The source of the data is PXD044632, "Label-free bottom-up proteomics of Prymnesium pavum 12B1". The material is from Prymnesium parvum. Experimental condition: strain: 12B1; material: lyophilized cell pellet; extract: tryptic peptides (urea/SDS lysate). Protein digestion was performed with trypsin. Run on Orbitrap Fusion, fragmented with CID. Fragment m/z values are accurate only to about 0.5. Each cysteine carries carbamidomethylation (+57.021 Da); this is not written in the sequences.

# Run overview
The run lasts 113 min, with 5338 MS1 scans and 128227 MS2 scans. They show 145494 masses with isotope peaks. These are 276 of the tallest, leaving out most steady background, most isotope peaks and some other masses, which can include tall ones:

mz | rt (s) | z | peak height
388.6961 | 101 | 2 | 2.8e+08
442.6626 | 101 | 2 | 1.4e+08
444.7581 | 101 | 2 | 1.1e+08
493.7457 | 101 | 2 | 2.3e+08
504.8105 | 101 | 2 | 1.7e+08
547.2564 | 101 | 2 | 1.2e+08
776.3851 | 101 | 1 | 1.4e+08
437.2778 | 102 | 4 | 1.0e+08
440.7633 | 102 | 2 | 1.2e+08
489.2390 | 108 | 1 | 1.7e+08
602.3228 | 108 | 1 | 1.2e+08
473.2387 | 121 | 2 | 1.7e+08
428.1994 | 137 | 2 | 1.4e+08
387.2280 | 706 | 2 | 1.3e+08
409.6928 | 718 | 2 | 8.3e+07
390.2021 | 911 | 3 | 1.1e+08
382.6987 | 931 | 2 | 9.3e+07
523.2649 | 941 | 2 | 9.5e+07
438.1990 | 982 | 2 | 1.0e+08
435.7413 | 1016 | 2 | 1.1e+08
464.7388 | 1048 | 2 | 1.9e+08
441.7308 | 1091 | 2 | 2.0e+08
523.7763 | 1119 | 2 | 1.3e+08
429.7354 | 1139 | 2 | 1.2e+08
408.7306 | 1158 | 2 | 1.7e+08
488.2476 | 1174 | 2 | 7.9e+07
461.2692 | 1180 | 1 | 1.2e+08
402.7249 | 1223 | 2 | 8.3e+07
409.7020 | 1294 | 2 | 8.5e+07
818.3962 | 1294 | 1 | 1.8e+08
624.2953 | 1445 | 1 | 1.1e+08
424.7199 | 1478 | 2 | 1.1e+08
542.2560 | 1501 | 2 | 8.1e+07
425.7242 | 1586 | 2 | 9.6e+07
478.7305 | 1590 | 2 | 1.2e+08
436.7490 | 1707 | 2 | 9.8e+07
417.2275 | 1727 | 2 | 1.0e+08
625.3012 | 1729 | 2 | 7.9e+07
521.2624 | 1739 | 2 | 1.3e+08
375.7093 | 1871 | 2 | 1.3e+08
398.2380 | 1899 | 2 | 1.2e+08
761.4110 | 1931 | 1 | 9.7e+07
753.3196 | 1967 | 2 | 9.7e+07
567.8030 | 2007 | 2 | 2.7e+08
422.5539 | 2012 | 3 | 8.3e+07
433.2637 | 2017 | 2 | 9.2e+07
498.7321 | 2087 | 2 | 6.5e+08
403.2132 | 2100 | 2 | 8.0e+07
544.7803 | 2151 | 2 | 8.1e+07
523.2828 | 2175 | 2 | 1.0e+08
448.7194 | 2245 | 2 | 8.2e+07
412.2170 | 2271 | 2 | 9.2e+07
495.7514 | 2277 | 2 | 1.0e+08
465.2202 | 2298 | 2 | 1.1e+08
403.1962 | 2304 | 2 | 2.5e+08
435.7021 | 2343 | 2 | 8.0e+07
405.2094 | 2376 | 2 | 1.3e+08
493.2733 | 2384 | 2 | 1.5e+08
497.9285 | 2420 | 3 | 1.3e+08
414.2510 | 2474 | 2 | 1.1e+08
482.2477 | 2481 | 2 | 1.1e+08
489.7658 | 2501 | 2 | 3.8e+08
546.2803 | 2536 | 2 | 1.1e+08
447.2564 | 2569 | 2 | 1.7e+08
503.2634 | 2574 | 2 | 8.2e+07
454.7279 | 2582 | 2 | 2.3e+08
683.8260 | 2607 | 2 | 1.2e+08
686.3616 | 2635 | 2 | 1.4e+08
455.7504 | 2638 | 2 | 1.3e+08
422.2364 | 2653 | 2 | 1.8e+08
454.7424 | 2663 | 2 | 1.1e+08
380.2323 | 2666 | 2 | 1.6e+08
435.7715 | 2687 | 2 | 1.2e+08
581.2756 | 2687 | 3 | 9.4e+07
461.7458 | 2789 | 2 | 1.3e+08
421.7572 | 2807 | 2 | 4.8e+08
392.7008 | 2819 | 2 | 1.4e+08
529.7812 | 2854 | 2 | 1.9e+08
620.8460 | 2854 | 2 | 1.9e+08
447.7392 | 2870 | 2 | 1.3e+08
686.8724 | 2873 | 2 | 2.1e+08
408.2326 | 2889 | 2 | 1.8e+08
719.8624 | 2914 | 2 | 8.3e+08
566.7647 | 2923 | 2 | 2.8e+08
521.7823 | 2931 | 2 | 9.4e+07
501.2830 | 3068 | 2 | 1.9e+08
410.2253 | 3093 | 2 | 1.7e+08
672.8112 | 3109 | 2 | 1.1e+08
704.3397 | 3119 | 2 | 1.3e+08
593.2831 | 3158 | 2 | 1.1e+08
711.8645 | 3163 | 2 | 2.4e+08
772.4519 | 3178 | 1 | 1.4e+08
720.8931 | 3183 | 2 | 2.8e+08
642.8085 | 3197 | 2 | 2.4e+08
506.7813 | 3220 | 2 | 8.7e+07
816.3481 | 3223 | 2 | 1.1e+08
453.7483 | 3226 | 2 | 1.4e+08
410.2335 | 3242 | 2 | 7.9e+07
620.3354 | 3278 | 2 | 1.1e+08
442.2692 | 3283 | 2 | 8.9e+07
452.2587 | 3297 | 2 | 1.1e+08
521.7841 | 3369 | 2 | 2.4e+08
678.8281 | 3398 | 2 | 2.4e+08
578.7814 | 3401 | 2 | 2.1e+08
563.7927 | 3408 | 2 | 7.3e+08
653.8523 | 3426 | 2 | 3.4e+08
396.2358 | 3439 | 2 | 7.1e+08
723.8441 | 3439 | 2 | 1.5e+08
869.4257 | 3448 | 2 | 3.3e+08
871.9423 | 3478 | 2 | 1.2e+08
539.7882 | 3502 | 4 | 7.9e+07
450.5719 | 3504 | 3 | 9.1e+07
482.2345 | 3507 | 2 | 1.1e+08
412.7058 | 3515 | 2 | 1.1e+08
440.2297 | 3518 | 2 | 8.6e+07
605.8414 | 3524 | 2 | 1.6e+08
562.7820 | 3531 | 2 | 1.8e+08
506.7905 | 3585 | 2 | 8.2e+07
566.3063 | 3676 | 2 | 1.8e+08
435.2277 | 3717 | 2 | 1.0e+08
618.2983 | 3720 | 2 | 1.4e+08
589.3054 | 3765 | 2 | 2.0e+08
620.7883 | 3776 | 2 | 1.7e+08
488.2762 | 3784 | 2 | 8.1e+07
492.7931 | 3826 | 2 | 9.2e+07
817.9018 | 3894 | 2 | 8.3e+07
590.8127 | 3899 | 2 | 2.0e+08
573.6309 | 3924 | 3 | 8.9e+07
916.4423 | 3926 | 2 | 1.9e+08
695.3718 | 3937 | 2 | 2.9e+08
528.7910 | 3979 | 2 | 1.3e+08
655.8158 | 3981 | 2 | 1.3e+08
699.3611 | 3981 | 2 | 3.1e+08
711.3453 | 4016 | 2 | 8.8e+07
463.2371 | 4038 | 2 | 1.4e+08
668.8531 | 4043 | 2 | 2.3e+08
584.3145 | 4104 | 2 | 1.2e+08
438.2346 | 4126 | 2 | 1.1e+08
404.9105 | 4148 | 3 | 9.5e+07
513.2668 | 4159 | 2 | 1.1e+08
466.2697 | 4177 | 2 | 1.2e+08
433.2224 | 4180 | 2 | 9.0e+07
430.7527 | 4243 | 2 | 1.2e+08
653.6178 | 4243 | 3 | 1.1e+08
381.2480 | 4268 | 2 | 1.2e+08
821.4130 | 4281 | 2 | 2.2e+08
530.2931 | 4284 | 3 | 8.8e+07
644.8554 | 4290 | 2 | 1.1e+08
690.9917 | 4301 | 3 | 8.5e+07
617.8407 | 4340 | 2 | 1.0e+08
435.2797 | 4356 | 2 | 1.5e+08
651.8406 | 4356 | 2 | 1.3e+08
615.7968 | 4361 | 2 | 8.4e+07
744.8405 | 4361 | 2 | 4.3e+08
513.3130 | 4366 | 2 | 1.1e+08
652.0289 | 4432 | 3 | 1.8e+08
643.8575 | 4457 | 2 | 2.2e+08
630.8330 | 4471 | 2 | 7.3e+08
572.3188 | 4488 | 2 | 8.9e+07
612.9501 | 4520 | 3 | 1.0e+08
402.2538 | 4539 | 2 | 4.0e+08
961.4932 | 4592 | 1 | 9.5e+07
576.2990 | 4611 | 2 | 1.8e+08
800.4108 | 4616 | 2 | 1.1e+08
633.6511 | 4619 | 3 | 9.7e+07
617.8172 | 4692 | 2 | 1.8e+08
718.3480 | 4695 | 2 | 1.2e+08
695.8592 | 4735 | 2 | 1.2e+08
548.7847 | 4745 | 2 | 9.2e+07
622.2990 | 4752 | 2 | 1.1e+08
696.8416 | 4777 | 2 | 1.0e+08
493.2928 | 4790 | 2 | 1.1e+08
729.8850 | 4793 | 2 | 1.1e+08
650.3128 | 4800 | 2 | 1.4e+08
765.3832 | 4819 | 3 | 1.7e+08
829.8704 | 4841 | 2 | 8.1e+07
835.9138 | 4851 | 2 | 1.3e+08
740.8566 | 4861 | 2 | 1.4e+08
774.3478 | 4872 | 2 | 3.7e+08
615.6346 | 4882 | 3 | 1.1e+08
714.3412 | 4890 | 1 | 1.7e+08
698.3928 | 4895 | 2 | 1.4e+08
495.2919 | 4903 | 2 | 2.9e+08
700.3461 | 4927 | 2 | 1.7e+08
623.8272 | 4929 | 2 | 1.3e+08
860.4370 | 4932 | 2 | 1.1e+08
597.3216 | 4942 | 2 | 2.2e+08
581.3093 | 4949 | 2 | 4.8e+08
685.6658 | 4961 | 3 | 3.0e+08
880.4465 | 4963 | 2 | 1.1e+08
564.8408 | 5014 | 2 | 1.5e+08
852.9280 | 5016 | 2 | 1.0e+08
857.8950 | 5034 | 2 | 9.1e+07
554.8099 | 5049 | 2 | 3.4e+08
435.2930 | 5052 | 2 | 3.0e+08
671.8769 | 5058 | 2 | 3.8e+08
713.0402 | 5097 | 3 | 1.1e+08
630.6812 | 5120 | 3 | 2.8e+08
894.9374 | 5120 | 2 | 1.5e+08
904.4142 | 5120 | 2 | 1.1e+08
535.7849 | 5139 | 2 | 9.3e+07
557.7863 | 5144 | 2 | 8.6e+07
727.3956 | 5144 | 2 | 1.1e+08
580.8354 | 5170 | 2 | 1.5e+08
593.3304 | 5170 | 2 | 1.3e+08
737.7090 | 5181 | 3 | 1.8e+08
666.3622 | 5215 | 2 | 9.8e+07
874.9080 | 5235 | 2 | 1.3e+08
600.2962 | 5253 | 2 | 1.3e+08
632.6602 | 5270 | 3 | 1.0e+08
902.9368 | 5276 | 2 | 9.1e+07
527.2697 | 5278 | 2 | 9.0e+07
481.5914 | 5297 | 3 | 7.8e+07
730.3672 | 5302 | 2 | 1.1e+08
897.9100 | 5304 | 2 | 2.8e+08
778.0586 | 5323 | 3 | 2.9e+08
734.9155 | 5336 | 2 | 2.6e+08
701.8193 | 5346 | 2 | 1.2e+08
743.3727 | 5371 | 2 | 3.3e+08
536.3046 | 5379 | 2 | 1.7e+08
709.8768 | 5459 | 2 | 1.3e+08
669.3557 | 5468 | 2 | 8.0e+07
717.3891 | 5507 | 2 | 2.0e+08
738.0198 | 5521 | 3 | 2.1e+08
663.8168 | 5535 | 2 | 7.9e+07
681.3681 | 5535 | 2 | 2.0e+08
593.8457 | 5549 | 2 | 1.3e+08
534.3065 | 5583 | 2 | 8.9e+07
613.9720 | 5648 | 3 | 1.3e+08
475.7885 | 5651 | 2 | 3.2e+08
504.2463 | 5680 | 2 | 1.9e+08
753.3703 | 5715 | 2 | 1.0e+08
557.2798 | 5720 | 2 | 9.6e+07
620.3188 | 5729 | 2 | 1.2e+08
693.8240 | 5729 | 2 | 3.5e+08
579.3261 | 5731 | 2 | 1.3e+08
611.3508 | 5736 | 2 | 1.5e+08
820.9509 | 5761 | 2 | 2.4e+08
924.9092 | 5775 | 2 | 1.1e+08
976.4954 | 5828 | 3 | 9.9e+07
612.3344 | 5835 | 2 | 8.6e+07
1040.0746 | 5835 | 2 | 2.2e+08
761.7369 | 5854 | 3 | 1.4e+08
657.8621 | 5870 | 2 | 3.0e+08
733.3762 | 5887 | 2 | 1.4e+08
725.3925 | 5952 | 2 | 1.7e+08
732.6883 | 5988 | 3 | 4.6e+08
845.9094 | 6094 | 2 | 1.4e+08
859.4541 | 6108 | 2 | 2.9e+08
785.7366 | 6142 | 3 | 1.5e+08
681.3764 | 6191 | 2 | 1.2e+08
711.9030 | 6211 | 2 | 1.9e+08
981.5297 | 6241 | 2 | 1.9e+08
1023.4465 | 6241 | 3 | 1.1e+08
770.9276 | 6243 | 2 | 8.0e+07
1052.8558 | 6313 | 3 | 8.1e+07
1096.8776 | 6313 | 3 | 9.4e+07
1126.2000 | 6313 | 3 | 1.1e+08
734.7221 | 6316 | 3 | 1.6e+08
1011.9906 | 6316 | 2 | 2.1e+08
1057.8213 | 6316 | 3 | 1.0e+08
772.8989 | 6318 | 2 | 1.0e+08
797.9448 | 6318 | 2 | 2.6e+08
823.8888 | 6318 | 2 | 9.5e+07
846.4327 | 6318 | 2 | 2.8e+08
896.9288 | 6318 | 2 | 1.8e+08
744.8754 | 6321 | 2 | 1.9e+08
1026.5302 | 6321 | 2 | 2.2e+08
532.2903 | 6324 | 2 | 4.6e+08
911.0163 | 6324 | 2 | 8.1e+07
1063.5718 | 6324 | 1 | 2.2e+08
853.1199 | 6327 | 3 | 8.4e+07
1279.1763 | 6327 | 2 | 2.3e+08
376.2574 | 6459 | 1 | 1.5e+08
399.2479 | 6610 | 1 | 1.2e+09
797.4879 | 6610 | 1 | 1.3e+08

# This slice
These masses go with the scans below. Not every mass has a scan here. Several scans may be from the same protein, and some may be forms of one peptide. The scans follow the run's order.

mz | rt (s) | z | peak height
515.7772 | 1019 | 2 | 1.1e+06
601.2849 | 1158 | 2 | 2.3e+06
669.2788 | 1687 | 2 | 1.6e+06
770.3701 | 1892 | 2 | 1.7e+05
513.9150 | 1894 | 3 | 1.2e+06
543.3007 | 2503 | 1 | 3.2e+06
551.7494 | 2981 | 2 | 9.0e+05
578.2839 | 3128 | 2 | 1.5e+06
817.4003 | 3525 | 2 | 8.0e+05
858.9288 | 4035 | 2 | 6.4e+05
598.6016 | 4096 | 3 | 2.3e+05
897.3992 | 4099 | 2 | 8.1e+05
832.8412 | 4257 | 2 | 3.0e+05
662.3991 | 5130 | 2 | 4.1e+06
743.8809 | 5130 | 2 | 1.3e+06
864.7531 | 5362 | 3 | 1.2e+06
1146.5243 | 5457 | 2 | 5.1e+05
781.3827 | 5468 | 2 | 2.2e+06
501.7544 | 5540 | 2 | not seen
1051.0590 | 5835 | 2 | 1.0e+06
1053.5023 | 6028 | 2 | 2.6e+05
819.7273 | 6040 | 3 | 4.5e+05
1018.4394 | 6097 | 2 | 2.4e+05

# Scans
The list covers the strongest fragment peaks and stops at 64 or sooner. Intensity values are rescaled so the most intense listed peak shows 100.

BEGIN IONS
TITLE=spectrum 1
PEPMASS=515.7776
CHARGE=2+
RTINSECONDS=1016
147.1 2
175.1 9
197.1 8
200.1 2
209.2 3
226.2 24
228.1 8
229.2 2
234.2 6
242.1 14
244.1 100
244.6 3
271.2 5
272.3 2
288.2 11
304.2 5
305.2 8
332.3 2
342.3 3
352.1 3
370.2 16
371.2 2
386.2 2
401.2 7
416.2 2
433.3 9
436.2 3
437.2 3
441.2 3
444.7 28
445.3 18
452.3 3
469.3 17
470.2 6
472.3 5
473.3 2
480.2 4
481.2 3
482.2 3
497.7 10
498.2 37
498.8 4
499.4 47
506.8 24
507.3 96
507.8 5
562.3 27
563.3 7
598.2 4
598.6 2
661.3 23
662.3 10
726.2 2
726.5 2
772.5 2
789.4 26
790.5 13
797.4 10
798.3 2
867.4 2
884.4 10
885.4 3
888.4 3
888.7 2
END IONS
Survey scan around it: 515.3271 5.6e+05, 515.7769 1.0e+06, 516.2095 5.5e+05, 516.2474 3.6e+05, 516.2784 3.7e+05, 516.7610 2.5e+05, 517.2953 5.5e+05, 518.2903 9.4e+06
Candidate sequences:
- AAVQVEQASK, 0.99
Peak assignments: y1 (147.1), y2 (234.2), b3 (242.1), y3-NH3 (288.2), y3 (305.2), a4 (342.3), b4 (370.2), b4 isotope (371.2), y4 (433.3), y8++ (444.7), b5-NH3 (452.3), b5 (469.3), b5 isotope (470.2), y9++ (480.2), precursor-H2O++ (507.3), y5 (562.3), y5 isotope (563.3), y6 (661.3), y6 isotope (662.3), b7 (726.5), y7 (789.4), y7 isotope (790.5), b8 (797.4), b8 isotope (798.3), b9-NH3 (867.4), b9 (884.4), b9 isotope (885.4)

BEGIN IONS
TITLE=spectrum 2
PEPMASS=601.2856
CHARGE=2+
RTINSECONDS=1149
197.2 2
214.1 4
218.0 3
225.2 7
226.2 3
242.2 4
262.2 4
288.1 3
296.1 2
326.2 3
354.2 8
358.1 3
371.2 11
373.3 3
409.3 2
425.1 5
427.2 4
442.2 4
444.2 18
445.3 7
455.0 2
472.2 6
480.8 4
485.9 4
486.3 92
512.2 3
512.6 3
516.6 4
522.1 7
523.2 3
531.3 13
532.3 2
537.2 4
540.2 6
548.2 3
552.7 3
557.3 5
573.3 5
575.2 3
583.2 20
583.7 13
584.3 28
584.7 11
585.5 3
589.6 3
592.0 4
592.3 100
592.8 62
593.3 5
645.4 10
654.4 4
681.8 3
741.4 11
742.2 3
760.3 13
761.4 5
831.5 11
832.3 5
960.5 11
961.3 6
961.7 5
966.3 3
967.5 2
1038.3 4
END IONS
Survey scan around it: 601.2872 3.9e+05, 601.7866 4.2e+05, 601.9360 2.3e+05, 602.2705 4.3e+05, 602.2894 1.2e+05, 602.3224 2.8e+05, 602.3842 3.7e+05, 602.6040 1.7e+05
Candidate sequences:
- QLEADNSPEAK, 0.99
Peak assignments: a2 (214.1), b2-NH3 (225.2), b2 (242.2), b3-NH3 (354.2), b3 (371.2), b4-NH3 (425.1), y4-NH3 (427.2), b4 (442.2), y4 (444.2), y4 isotope (445.3), y9++ (480.8), y5 (531.3), y5 isotope (532.3), b5-NH3 (540.2), b5 (557.3), precursor-H2O++ (592.3), y6 (645.4), b7-NH3 (741.4), y7 (760.3), y7 isotope (761.4), y8 (831.5), y8 isotope (832.3), y9 (960.5), y9 isotope (961.3), b10-NH3 (1038.3)

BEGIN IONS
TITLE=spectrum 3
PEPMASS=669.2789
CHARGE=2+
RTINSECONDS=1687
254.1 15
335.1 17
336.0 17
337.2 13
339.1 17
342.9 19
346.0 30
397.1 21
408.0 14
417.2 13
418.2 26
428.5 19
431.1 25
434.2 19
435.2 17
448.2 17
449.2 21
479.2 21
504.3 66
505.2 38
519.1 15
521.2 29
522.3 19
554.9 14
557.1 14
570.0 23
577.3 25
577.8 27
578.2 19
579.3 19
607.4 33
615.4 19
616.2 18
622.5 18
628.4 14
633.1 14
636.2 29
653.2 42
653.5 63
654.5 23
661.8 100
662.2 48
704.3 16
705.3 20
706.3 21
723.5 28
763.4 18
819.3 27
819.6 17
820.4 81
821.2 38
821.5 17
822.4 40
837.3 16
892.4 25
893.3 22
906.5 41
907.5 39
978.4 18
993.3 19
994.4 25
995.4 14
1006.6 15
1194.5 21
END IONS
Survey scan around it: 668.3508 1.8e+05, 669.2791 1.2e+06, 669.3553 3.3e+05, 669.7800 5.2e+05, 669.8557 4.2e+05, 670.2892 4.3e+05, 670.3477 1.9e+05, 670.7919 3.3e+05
Candidate sequences: unassigned

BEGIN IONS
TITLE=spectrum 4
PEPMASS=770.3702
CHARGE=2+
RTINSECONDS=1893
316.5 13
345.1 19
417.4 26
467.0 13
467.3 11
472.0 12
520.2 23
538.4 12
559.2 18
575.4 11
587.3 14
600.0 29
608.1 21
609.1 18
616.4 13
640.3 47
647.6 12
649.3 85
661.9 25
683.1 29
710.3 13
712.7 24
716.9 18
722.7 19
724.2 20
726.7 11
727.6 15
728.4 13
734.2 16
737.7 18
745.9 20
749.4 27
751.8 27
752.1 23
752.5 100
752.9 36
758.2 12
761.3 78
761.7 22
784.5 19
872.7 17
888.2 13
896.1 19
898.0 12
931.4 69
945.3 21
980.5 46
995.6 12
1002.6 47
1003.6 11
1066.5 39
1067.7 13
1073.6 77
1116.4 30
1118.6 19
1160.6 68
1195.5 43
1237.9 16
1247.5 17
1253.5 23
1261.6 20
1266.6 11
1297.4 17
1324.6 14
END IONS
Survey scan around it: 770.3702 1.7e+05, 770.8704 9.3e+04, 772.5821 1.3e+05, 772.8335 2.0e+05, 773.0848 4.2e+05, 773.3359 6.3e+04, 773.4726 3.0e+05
Candidate sequences:
- LEHSAAEEQAEAVR, 0.99
Peak assignments: y3 (345.1), b4 (467.3), b5-H2O (520.2), b5 (538.4), y12++ (649.3), a7 (710.3), precursor-H2O++ (761.3), y8 (931.4), y9 (1002.6), y9 isotope (1003.6), b10 (1066.5), b10 isotope (1067.7), y10 (1073.6), y11 (1160.6), b11 (1195.5), b12 (1266.6)

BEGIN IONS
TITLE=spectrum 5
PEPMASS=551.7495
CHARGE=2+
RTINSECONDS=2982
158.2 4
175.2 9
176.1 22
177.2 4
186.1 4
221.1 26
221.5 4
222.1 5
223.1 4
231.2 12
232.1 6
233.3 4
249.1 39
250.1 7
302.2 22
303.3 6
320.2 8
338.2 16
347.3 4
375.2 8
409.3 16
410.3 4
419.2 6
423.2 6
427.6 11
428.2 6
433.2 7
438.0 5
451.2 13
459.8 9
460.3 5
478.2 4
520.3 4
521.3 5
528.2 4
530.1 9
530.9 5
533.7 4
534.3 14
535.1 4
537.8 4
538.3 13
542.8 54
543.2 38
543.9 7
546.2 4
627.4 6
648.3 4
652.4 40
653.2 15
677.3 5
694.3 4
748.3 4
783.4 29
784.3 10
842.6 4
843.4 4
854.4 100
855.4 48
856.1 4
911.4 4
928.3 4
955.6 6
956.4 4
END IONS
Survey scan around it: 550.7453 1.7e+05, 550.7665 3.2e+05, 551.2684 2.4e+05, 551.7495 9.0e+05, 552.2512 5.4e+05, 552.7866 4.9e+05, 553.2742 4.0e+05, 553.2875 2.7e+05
Candidate sequences:
- FTAMNEAYR, 0.99
Peak assignments: y1-NH3 (158.2), y1 (175.2), a2 (221.1), b2-H2O (231.2), b2 (249.1), b3-H2O (302.2), b3 (320.2), y2 (338.2), y3 (409.3), y3 isotope (410.3), a4 (423.2), y7++ (427.6), b4-H2O (433.2), b4 (451.2), y8++ (478.2), y4-H2O (520.3), y4-NH3 (521.3), y4 (538.3), precursor-H2O++ (542.8), y5 (652.4), y5 isotope (653.2), b6-NH3 (677.3), b6 (694.3), b7-NH3 (748.3), y6 (783.4), y6 isotope (784.3), y7 (854.4), y7 isotope (855.4), b8-NH3 (911.4), b8 (928.3), y8 (955.6), y8 isotope (956.4)

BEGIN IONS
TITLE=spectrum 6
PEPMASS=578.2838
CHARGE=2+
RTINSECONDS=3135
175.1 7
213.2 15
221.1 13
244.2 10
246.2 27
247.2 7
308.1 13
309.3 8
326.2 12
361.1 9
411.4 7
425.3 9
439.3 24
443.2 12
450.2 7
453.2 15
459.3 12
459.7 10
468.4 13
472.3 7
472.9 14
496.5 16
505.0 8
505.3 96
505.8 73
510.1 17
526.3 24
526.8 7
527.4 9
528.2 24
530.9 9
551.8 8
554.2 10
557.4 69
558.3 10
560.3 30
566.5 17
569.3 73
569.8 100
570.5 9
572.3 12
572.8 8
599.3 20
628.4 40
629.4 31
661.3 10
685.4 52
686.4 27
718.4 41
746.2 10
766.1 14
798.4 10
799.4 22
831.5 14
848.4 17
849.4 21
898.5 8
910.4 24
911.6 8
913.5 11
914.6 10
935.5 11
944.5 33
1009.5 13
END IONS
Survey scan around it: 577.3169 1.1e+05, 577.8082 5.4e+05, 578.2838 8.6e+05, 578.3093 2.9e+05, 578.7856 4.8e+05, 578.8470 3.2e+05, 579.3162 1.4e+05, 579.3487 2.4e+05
Candidate sequences:
- YGSYGAPVDVK, 0.99
Peak assignments: b2 (221.1), y2 (246.2), b3 (308.1), y3 (361.1), a4 (443.2), b4-H2O (453.2), y9++ (468.4), b5-H2O (510.1), b5 (528.2), y5 (557.4), y5 isotope (558.3), precursor-H2O++ (569.8), b6 (599.3), y6 (628.4), y7 (685.4), y7 isotope (686.4), y8 (848.4), b9 (910.4), b9 isotope (911.6), y9 (935.5), b10 (1009.5)

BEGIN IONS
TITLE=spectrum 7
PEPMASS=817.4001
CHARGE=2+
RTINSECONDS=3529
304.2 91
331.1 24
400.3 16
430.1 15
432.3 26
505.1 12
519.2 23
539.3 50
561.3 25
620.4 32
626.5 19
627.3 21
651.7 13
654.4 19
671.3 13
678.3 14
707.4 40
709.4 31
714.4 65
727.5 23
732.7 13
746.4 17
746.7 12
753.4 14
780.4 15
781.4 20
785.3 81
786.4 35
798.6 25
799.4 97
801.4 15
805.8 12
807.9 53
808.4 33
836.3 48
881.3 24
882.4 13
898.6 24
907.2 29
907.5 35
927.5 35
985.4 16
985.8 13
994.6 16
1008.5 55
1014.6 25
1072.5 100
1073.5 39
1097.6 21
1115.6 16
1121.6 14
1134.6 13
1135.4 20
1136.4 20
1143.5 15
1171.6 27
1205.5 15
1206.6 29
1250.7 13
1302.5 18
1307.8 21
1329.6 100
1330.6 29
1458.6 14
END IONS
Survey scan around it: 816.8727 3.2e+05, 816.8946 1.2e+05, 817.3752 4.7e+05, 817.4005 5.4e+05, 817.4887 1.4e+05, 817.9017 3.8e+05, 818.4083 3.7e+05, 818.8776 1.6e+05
Candidate sequences:
- AALAGELTAESTSEQR, 0.99
Peak assignments: y3 (432.3), y4 (519.2), y10++ (561.3), y5 (620.4), b7 (626.5), y12++ (654.4), y6 (707.4), b8-H2O (709.4), b8 (727.5), y14++ (746.4), b9 (798.6), precursor-H2O++ (807.9), y7 (836.3), y8 (907.5), b10 (927.5), y9 (1008.5), b11 (1014.6), b12-H2O (1097.6), b12 (1115.6), y10 (1121.6), y11 (1250.7)

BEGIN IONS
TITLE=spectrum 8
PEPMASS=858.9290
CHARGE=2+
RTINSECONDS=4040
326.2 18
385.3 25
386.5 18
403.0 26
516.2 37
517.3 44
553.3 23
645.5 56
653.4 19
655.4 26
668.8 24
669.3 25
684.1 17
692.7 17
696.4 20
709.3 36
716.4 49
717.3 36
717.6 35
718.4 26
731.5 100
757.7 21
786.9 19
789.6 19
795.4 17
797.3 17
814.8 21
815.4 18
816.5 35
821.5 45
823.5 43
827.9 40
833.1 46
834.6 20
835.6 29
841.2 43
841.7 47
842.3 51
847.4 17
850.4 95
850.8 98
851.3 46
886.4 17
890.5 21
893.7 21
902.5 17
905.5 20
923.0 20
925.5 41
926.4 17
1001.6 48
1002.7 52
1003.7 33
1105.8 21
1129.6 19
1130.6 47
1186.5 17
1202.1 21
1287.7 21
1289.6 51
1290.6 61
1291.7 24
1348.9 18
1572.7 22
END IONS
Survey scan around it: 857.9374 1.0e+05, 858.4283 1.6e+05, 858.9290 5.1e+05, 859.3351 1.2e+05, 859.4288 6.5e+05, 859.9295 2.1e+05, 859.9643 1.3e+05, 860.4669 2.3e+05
Candidate sequences:
- LNSLCQGEVAELQQK, 0.99
Peak assignments: y3-H2O (385.3), y4 (516.2), y5 (645.5), y6 or b6 (716.4), y7 (815.4), precursor-H2O++ (850.4), b8 (902.5), y9 (1001.6), y10 (1129.6), y11 (1289.6)

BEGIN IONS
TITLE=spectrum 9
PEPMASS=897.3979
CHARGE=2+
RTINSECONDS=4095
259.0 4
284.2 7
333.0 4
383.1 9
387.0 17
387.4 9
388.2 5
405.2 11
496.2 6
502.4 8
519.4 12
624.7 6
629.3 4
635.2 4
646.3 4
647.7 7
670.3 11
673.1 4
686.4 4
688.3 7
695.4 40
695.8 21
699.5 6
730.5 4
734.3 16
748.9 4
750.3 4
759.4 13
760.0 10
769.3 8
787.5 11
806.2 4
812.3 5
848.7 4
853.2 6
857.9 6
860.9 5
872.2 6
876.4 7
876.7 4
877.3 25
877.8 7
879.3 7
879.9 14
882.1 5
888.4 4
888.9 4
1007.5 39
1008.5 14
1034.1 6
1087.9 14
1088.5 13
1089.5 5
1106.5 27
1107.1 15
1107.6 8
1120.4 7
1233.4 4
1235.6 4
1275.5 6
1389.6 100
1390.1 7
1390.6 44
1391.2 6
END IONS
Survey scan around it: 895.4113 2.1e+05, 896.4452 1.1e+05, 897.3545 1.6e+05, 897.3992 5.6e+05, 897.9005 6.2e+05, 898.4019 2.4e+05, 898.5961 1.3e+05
Candidate sequences:
- EFQPGEVICSQGEEGK, 0.99
Peak assignments: b3 (405.2), b4 (502.4), y5 (519.4), y6-H2O (629.3), b6-H2O (670.3), b6 (688.3), y13++ (695.4), y7 (734.3), a7 or y14++ (759.4), b7-H2O (769.3), b7 (787.5), y8-H2O (876.4), y8-NH3 (877.3), precursor-H2O++ (888.4), y9 (1007.5), y9 isotope (1008.5), y10-H2O (1088.5), y10 (1106.5), y11 (1235.6), y13 (1389.6)

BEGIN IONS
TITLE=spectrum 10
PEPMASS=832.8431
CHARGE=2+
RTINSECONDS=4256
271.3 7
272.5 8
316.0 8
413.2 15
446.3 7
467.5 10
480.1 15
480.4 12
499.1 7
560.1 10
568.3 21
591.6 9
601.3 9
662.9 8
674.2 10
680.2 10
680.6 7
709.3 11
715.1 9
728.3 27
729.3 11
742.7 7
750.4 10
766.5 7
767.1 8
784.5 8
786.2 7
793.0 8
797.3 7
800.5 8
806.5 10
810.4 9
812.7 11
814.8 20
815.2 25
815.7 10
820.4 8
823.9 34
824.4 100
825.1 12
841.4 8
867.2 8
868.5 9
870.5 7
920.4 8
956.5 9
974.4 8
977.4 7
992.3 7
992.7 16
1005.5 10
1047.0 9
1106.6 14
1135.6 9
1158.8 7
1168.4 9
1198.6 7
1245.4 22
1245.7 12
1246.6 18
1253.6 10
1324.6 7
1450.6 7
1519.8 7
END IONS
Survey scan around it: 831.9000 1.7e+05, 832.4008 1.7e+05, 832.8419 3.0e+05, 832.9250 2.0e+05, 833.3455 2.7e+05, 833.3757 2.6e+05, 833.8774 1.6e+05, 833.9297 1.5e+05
Candidate sequences:
- NTGFSSDDLCTYER, 0.99
Peak assignments: y3 (467.5), y4 (568.3), b7 (709.3), y5 (728.3), y5 isotope (729.3), precursor-H2O++ (823.9), y6 (841.4), b9-NH3 (920.4), y7 (956.5), b11 (1198.6), y10 (1245.4)

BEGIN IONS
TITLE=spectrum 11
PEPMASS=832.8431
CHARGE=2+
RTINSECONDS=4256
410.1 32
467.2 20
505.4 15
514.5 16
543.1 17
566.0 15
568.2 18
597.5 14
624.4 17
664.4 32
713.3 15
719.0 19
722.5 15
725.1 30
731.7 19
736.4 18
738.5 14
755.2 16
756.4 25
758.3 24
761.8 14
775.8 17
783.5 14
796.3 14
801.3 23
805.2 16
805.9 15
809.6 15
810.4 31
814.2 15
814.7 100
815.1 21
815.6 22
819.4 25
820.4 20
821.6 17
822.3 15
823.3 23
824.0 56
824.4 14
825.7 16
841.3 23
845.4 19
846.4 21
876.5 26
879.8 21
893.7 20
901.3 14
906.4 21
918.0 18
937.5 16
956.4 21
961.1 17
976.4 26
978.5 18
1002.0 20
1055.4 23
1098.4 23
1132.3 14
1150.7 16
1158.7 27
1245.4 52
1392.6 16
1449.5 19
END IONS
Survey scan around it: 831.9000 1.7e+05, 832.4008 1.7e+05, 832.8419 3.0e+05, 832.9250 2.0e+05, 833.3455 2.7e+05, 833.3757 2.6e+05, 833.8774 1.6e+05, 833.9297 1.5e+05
The same precursor as scan 10 and at about the same time. Shared peaks include scan 10's y3, y4, y6, y7 and y10.
Candidate sequences:
- NTGFSSDDLCTYER, 0.99
Peak assignments: y3 (467.2), y4 (568.2), y13++ (775.8), y6-H2O (823.3), precursor-H2O++ (824.0), y6 (841.3), b9 (937.5), y7 (956.4), y10 (1245.4), y11 (1392.6), y12 (1449.5)

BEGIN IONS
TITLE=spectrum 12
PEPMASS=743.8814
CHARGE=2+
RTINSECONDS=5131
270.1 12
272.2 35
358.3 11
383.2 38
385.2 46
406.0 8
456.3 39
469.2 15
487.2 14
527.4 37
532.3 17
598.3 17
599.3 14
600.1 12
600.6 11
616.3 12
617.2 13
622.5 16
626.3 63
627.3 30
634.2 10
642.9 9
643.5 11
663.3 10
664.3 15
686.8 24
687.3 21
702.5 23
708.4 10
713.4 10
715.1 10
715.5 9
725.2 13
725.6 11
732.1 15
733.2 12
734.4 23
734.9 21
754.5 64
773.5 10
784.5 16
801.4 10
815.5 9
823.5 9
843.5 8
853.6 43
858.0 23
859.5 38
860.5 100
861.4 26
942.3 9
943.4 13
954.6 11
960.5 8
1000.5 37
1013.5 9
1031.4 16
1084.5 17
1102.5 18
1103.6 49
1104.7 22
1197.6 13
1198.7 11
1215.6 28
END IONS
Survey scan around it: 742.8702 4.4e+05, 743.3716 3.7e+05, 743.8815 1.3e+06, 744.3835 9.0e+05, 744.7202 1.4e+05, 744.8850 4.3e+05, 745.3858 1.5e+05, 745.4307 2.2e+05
Candidate sequences:
- EGDNAFVQVAALPR, 0.99
Peak assignments: y2 (272.2), y3 (385.2), y4 (456.3), b5-H2O (469.2), b5 (487.2), y5 (527.4), b6-H2O (616.3), b6-NH3 (617.2), y6 (626.3), y6 isotope (627.3), b6 (634.2), precursor-H2O++ (734.9), y7 (754.5), b8-H2O (843.5), y8 (853.6), b9-NH3 (943.4), b9 (960.5), y9 (1000.5), b10-H2O (1013.5), b10 (1031.4), b11-H2O (1084.5), b11 (1102.5), b12-H2O (1197.6), b12-H2O isotope (1198.7), b12 (1215.6)

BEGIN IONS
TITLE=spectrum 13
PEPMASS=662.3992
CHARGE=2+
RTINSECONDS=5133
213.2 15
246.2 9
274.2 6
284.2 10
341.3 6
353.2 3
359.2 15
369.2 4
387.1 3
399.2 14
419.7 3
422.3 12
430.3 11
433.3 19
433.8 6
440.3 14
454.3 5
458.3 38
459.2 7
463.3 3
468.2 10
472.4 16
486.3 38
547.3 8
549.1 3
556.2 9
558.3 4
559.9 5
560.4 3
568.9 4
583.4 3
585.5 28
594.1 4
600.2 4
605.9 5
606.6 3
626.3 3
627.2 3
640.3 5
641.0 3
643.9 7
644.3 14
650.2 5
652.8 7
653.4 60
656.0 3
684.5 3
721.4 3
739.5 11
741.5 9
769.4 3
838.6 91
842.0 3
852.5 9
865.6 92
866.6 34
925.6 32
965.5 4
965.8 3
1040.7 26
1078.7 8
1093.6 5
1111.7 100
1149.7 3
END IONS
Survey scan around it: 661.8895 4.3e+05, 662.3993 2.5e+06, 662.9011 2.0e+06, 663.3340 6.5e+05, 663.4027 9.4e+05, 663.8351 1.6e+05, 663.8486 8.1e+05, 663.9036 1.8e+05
Candidate sequences:
- LVADSPGVILIAR, 0.99
Peak assignments: b2 (213.2), y2 (246.2), b3 (284.2), y3-H2O (341.3), y3 (359.2), b4 (399.2), a5 (458.3), b5-H2O (468.2), y4 (472.4), b5 (486.3), y11-H2O++ (547.3), y11++ (556.2), b6 (583.4), y5 (585.5), y12++ (605.9), b7 (640.3), precursor-H2O++ (653.4), y6 (684.5), b8-H2O (721.4), b8 (739.5), y7 (741.5), y8 (838.6), b9 (852.5), y9 (925.6), b10 (965.5), y10 (1040.7), b11 (1078.7), y11-H2O (1093.6), y11 (1111.7), b12 (1149.7)

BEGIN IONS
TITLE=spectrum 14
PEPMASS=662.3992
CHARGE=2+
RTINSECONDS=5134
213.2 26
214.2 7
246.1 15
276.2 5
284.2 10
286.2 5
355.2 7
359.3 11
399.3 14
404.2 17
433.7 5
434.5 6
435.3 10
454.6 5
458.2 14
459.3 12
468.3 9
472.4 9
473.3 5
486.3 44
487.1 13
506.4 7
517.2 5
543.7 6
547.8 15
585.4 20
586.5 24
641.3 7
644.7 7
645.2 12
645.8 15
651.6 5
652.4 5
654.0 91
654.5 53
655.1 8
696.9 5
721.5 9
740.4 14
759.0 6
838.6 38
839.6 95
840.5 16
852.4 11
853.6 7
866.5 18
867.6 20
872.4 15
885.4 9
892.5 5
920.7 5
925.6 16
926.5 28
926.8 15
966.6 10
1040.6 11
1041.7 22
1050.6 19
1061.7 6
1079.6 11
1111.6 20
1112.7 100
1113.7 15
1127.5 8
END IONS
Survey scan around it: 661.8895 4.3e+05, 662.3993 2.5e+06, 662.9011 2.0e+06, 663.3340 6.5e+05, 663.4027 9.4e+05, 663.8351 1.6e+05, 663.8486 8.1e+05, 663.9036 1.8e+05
The same precursor as scan 13 and at about the same time. Recurring here: scan 13's y2, y3, y4, y5, y8, y9, y10 and y11.
Candidate sequences:
- LVADSPGVILIAR, 0.99
Peak assignments: b2 (213.2), y2 (246.1), b3 (284.2), y3 (359.3), b4 (399.3), b5-H2O (468.3), y4 (472.4), b5 (486.3), b5 isotope (487.1), y5 (585.4), b8-H2O (721.5), y8 (838.6), b9 (852.4), y9 (925.6), y10 (1040.6), a11 (1050.6), y11 (1111.6)

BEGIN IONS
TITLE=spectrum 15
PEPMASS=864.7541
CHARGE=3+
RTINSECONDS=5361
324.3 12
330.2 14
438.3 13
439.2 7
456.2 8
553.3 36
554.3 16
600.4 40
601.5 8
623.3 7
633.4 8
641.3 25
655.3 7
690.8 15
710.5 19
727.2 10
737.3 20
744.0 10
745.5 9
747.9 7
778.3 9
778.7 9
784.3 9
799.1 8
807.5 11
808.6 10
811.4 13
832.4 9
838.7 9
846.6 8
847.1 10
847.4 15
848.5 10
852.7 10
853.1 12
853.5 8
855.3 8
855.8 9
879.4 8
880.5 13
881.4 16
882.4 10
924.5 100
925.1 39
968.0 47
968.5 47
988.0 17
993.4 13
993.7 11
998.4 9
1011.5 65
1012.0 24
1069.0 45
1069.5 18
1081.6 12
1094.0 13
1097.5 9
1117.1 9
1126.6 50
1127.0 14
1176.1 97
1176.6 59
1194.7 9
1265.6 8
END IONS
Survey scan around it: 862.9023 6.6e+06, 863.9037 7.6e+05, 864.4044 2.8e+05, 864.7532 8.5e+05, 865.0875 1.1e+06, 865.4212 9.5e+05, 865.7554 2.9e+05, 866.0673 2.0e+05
Candidate sequences:
- QIVDDSSPEEQVALLCAHPDLAGK, 0.99
Peak assignments: b3-NH3 (324.3), b4-H2O (438.3), b4 (456.2), b5-H2O (553.3), b5-H2O isotope (554.3), y6 (600.4), y6 isotope (601.5), y12++ (633.4), b6-NH3 (641.3), b12-H2O++ (655.3), b13-H2O++ (690.8), y7 (737.3), b7 (745.5), y15++ (811.4), y17++ (924.5), y18++ (968.0), y9 (968.5), b18-H2O++ (988.0), y19++ (1011.5), y20++ (1069.0), y10 (1081.6), b20-H2O++ (1094.0), y21++ (1126.6), y22++ (1176.1), y11 (1194.7), y12 (1265.6)

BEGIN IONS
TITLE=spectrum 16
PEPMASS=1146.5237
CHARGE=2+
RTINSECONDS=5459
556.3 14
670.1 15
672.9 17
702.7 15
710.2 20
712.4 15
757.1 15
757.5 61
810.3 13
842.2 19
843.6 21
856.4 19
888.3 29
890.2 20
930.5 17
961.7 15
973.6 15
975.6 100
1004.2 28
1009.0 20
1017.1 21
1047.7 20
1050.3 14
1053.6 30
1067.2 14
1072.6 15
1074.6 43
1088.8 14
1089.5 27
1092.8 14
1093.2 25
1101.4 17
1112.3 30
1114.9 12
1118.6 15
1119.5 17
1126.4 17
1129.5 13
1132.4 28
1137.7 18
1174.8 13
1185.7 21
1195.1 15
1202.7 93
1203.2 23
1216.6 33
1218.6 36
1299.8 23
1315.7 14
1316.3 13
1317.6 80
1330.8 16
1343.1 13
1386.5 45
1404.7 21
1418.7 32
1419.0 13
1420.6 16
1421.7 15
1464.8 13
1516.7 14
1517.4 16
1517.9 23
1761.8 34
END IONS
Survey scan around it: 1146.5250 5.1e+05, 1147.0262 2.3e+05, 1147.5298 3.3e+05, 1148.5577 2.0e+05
Candidate sequences:
- SSQEVDEDSIQVSMGPEDLVK, 0.99
Peak assignments: y7 (757.5), y9 (975.6), b10-H2O (1072.6), y10 (1074.6), precursor-H2O++ (1137.7), y11-NH3 (1185.7), y11 (1202.7), b11 (1218.6), y12 (1315.7), b12 (1317.6), b13 (1404.7), y14 (1517.9), y16 (1761.8)

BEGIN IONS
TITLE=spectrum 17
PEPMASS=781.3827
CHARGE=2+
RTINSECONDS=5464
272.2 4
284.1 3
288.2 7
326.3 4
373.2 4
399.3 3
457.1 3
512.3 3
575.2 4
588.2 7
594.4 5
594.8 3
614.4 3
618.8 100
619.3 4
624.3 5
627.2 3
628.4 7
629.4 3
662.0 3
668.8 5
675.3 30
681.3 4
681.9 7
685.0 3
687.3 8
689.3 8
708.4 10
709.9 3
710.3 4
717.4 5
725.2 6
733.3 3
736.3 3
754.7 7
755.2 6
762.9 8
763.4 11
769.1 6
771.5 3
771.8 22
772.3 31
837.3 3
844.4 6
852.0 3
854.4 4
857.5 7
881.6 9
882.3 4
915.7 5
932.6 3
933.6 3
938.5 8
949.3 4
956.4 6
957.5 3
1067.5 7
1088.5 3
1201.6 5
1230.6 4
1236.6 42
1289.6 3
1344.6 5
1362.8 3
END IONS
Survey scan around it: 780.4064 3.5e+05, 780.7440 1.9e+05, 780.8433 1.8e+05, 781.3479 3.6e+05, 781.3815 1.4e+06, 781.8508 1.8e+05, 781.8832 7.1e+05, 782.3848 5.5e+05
Candidate sequences:
- ALM(+15.99)YETEPVFFAK, 0.99
Peak assignments: y4 (512.3), y5-NH3 (594.4), b5 (624.3), y11++ (689.3), y6 (708.4), b6 (725.2), precursor-H2O++ (772.3), b7 (854.4), y8 (938.5), y9 (1067.5), y10 (1230.6), b11 (1344.6)

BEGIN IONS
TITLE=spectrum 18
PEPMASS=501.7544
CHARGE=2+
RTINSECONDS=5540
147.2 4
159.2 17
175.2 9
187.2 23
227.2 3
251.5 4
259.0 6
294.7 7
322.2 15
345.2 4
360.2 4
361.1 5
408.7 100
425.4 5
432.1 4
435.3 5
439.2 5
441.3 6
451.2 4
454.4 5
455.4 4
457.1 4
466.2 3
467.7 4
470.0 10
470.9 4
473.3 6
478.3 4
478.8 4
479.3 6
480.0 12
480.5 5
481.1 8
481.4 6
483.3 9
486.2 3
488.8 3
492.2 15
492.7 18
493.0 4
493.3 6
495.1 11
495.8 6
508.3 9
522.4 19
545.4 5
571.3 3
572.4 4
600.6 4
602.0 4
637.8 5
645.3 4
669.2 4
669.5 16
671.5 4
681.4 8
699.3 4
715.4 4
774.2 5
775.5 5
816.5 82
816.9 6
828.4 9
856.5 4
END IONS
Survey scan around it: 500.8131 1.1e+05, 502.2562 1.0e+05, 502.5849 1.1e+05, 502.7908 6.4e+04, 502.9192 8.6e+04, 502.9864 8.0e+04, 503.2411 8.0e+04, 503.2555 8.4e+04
Candidate sequences:
- SVFM(+15.99)SLFR, 0.99
Peak assignments: a2 (159.2), y1 (175.2), b2 (187.2), y2 (322.2), y6++ (408.7), y3 (435.3), precursor-H2O++ (492.7), y4 (522.4), y5 (669.5), b6 (681.4), y6 (816.5), b7 (828.4)

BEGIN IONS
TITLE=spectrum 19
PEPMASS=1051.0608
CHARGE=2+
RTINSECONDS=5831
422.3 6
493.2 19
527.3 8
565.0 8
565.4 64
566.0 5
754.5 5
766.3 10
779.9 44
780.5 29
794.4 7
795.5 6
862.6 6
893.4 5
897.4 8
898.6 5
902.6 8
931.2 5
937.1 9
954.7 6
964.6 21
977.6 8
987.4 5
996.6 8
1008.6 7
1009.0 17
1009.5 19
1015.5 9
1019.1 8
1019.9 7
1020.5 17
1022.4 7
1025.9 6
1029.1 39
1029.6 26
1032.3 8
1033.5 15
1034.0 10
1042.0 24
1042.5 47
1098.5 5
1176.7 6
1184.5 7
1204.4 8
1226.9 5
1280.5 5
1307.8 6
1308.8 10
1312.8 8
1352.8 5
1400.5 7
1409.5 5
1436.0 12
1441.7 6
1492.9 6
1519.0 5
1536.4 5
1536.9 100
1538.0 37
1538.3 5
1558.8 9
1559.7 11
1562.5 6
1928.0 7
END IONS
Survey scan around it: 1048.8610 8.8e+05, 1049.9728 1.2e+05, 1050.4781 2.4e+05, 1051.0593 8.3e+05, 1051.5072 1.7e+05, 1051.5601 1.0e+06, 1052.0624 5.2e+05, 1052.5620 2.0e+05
Candidate sequences: none found

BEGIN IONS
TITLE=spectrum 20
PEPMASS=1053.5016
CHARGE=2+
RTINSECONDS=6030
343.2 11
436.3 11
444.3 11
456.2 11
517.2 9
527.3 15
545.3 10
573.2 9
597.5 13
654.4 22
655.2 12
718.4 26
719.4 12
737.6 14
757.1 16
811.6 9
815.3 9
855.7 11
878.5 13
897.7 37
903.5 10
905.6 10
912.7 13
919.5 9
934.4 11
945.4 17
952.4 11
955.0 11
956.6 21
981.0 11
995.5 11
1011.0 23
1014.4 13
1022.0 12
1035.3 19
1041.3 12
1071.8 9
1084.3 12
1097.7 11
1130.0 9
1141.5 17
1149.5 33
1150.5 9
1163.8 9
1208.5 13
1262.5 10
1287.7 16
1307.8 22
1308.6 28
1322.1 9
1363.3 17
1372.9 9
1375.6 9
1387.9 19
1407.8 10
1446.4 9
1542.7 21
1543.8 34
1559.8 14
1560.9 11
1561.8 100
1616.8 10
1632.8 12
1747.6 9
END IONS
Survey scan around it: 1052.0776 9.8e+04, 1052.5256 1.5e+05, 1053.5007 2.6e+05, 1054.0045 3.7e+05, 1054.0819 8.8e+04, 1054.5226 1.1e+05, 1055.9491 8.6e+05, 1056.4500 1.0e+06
Candidate sequences:
- VCTIAPGVFETPMMAAAPDK, 0.90
Peak assignments: b3-H2O (343.2), b4-H2O (456.2), a5 or y10++ (517.2), b5-H2O (527.3), b5 (545.3), b9 (945.4), y10-H2O (1014.4), y12 (1308.6), y13 (1407.8), y15-H2O (1543.8), y15 (1561.8), y16 (1632.8)

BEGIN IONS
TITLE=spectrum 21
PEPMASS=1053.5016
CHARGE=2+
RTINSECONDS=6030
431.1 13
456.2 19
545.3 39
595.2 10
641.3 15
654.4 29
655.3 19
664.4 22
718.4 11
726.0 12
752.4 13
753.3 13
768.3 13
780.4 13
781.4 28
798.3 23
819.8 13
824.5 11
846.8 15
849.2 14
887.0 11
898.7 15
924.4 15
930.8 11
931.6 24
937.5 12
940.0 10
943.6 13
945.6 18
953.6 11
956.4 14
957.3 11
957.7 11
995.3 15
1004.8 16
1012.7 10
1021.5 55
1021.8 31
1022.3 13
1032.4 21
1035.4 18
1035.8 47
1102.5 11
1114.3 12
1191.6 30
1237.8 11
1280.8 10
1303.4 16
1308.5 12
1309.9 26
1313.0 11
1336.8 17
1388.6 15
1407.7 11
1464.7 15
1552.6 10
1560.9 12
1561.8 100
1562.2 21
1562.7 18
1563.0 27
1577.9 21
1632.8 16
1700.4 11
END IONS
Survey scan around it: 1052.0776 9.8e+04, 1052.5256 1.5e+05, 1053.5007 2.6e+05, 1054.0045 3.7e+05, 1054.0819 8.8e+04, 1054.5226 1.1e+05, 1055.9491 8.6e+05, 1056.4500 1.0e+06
The same precursor as scan 20 and at about the same time. Shared peaks include that scan's b5, b9, y12, y13, y15 and y16.
Candidate sequences:
- VCTIAPGVFETPMMAAAPDK, 0.90
Peak assignments: b4-H2O (456.2), b5 (545.3), b8-H2O (780.4), y15++ or b8-NH3 (781.4), b8 (798.3), y9 (931.6), b9 (945.6), y10 (1032.4), y12 (1308.5), y13 (1407.7), y14 (1464.7), y15 (1561.8), y16 (1632.8)

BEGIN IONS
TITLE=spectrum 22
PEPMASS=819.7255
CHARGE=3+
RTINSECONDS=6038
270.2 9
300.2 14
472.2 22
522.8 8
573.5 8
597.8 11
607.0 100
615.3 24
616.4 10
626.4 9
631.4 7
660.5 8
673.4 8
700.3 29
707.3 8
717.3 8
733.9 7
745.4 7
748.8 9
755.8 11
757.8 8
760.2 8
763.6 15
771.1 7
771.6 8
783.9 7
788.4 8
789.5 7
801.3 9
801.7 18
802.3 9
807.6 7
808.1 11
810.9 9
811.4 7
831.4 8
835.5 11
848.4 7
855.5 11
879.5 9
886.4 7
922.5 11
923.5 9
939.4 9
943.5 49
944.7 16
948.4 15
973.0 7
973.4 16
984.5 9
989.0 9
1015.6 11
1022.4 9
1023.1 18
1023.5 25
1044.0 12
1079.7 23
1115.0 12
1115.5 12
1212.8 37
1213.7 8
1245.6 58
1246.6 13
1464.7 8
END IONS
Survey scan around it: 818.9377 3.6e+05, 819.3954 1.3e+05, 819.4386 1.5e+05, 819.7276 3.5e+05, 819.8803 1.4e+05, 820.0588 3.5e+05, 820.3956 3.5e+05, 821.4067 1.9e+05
Candidate sequences:
- SNCTPLDCPSIPATPGEPFVLGK, 0.90
Peak assignments: y3-NH3 (300.2), y10++ (522.8), y12++ (607.0), y6 (660.5), b6 (673.4), y15++ (755.8), b14++ (757.8), b7 (788.4), y9 (943.5), y9 isotope (944.7), b8 (948.4), y19-H2O++ (989.0), y11 (1115.5), y12 (1212.8), y12 isotope (1213.7), b11 (1245.6), b11 isotope (1246.6)

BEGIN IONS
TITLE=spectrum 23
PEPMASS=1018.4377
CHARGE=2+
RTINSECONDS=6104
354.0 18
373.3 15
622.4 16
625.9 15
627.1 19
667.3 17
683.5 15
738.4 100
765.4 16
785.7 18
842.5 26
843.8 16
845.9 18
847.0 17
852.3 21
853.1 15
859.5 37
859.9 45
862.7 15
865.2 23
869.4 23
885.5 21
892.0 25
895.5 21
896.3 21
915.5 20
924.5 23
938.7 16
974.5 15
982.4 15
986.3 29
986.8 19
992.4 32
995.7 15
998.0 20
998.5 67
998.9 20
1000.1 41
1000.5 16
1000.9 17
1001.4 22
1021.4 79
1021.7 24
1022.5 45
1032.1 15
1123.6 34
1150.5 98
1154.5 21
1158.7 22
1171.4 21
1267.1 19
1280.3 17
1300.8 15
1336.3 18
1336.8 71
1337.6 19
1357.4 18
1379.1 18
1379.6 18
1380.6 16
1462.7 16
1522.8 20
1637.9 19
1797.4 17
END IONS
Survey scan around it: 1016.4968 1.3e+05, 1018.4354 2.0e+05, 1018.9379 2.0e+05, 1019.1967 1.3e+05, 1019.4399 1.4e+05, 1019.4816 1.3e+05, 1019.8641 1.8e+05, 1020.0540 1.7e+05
Candidate sequences:
- GNLNDWWEPADAAEYER, 0.99
Peak assignments: y5 (667.3), y6 (738.4), b7-NH3 (869.4), y8 (924.5), b8-NH3 (998.5), y9 (1021.4), y10 (1150.5), y11 (1336.8), y11 isotope (1337.6), y12 (1522.8), y13 (1637.9)

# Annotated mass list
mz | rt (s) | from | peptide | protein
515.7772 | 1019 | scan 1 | AAVQVEQASK | Endothelin-converting enzyme 1 (A0AB34JNN3)
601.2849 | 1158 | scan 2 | QLEADNSPEAK | Hsp90 chaperone protein kinase-targeting subunit (A0AB34IVY5)
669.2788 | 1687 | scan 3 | not assigned | -
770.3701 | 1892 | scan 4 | LEHSAAEEQAEAVR | Parahox neighbor (A0AB34IBV9)
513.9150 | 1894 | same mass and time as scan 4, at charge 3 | LEHSAAEEQAEAVR | Parahox neighbor (A0AB34IBV9)
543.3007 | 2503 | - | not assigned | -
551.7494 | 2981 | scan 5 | FTAMNEAYR | Parahox neighbor (A0AB34IBV9)
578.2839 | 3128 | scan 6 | YGSYGAPVDVK | Uncharacterized protein (A0AB34ISV8)
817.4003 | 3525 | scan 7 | AALAGELTAESTSEQR | Parahox neighbor (A0AB34IBV9)
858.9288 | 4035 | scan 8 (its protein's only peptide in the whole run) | LNSLCQGEVAELQQK | Intraflagellar transport protein 57 homolog (A0AB34JQX8) (rests on one peptide)
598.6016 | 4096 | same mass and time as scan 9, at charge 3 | EFQPGEVICSQGEEGK | cGMP-dependent protein kinase (A0AB34JGA2)
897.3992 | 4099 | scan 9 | EFQPGEVICSQGEEGK | cGMP-dependent protein kinase (A0AB34JGA2)
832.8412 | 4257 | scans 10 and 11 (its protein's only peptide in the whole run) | NTGFSSDDLCTYER | Uncharacterized protein (A0AB34JUX5) (rests on one peptide)
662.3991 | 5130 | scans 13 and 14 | LVADSPGVILIAR | cGMP-dependent protein kinase (A0AB34JGA2)
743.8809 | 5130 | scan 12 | EGDNAFVQVAALPR | Uncharacterized protein (A0AB34ISV8)
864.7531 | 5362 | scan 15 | QIVDDSSPEEQVALLCAHPDLAGK | Parahox neighbor (A0AB34IBV9)
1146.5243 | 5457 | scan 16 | SSQEVDEDSIQVSMGPEDLVK | cGMP-dependent protein kinase (A0AB34JGA2)
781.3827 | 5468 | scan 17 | ALM(+15.99)YETEPVFFAK | Autophagy-related protein 9 (A0AB34KAX9)
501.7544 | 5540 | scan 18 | SVFM(+15.99)SLFR | cGMP-dependent protein kinase (A0AB34JGA2)
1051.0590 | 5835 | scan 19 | not assigned | -
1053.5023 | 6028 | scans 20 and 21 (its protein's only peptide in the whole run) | VCTIAPGVFETPMMAAAPDK | 3-hydroxyacyl-CoA dehydrogenase type-2 (A0AB34JZB8) (rests on one peptide)
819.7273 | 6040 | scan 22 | SNCTPLDCPSIPATPGEPFVLGK | Autophagy-related protein 9 (A0AB34KAX9)
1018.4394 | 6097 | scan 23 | GNLNDWWEPADAAEYER | Endothelin-converting enzyme 1 (A0AB34JNN3)

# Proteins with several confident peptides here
- Scans 1 and 23: 2 peptides of Endothelin-converting enzyme 1 (AB1Y20_018229, A0AB34JNN3). These scans cover residues 537-553 and 555-564 of its 684 residues.
- Scans 4, 5, 7 and 15: 4 peptides of Parahox neighbor (AB1Y20_014783, A0AB34IBV9). These scans cover residues 50-89, 104-112 and 139-152 of its 290 residues.
- Scans 6 and 12: 2 peptides of Uncharacterized protein (AB1Y20_007776, A0AB34ISV8). These scans cover residues 133-146 and 169-179 of its 291 residues.
- Scans 9, 13, 14, 16 and 18: 4 peptides of cGMP-dependent protein kinase (AB1Y20_022427, A0AB34JGA2). These scans cover residues 122-134, 229-249, 343-358 and 427-434 of its 603 residues.
- Scans 17 and 22: 2 peptides of Autophagy-related protein 9 (AB1Y20_001458, A0AB34KAX9). These scans cover residues 159-171 and 251-273 of its 523 residues.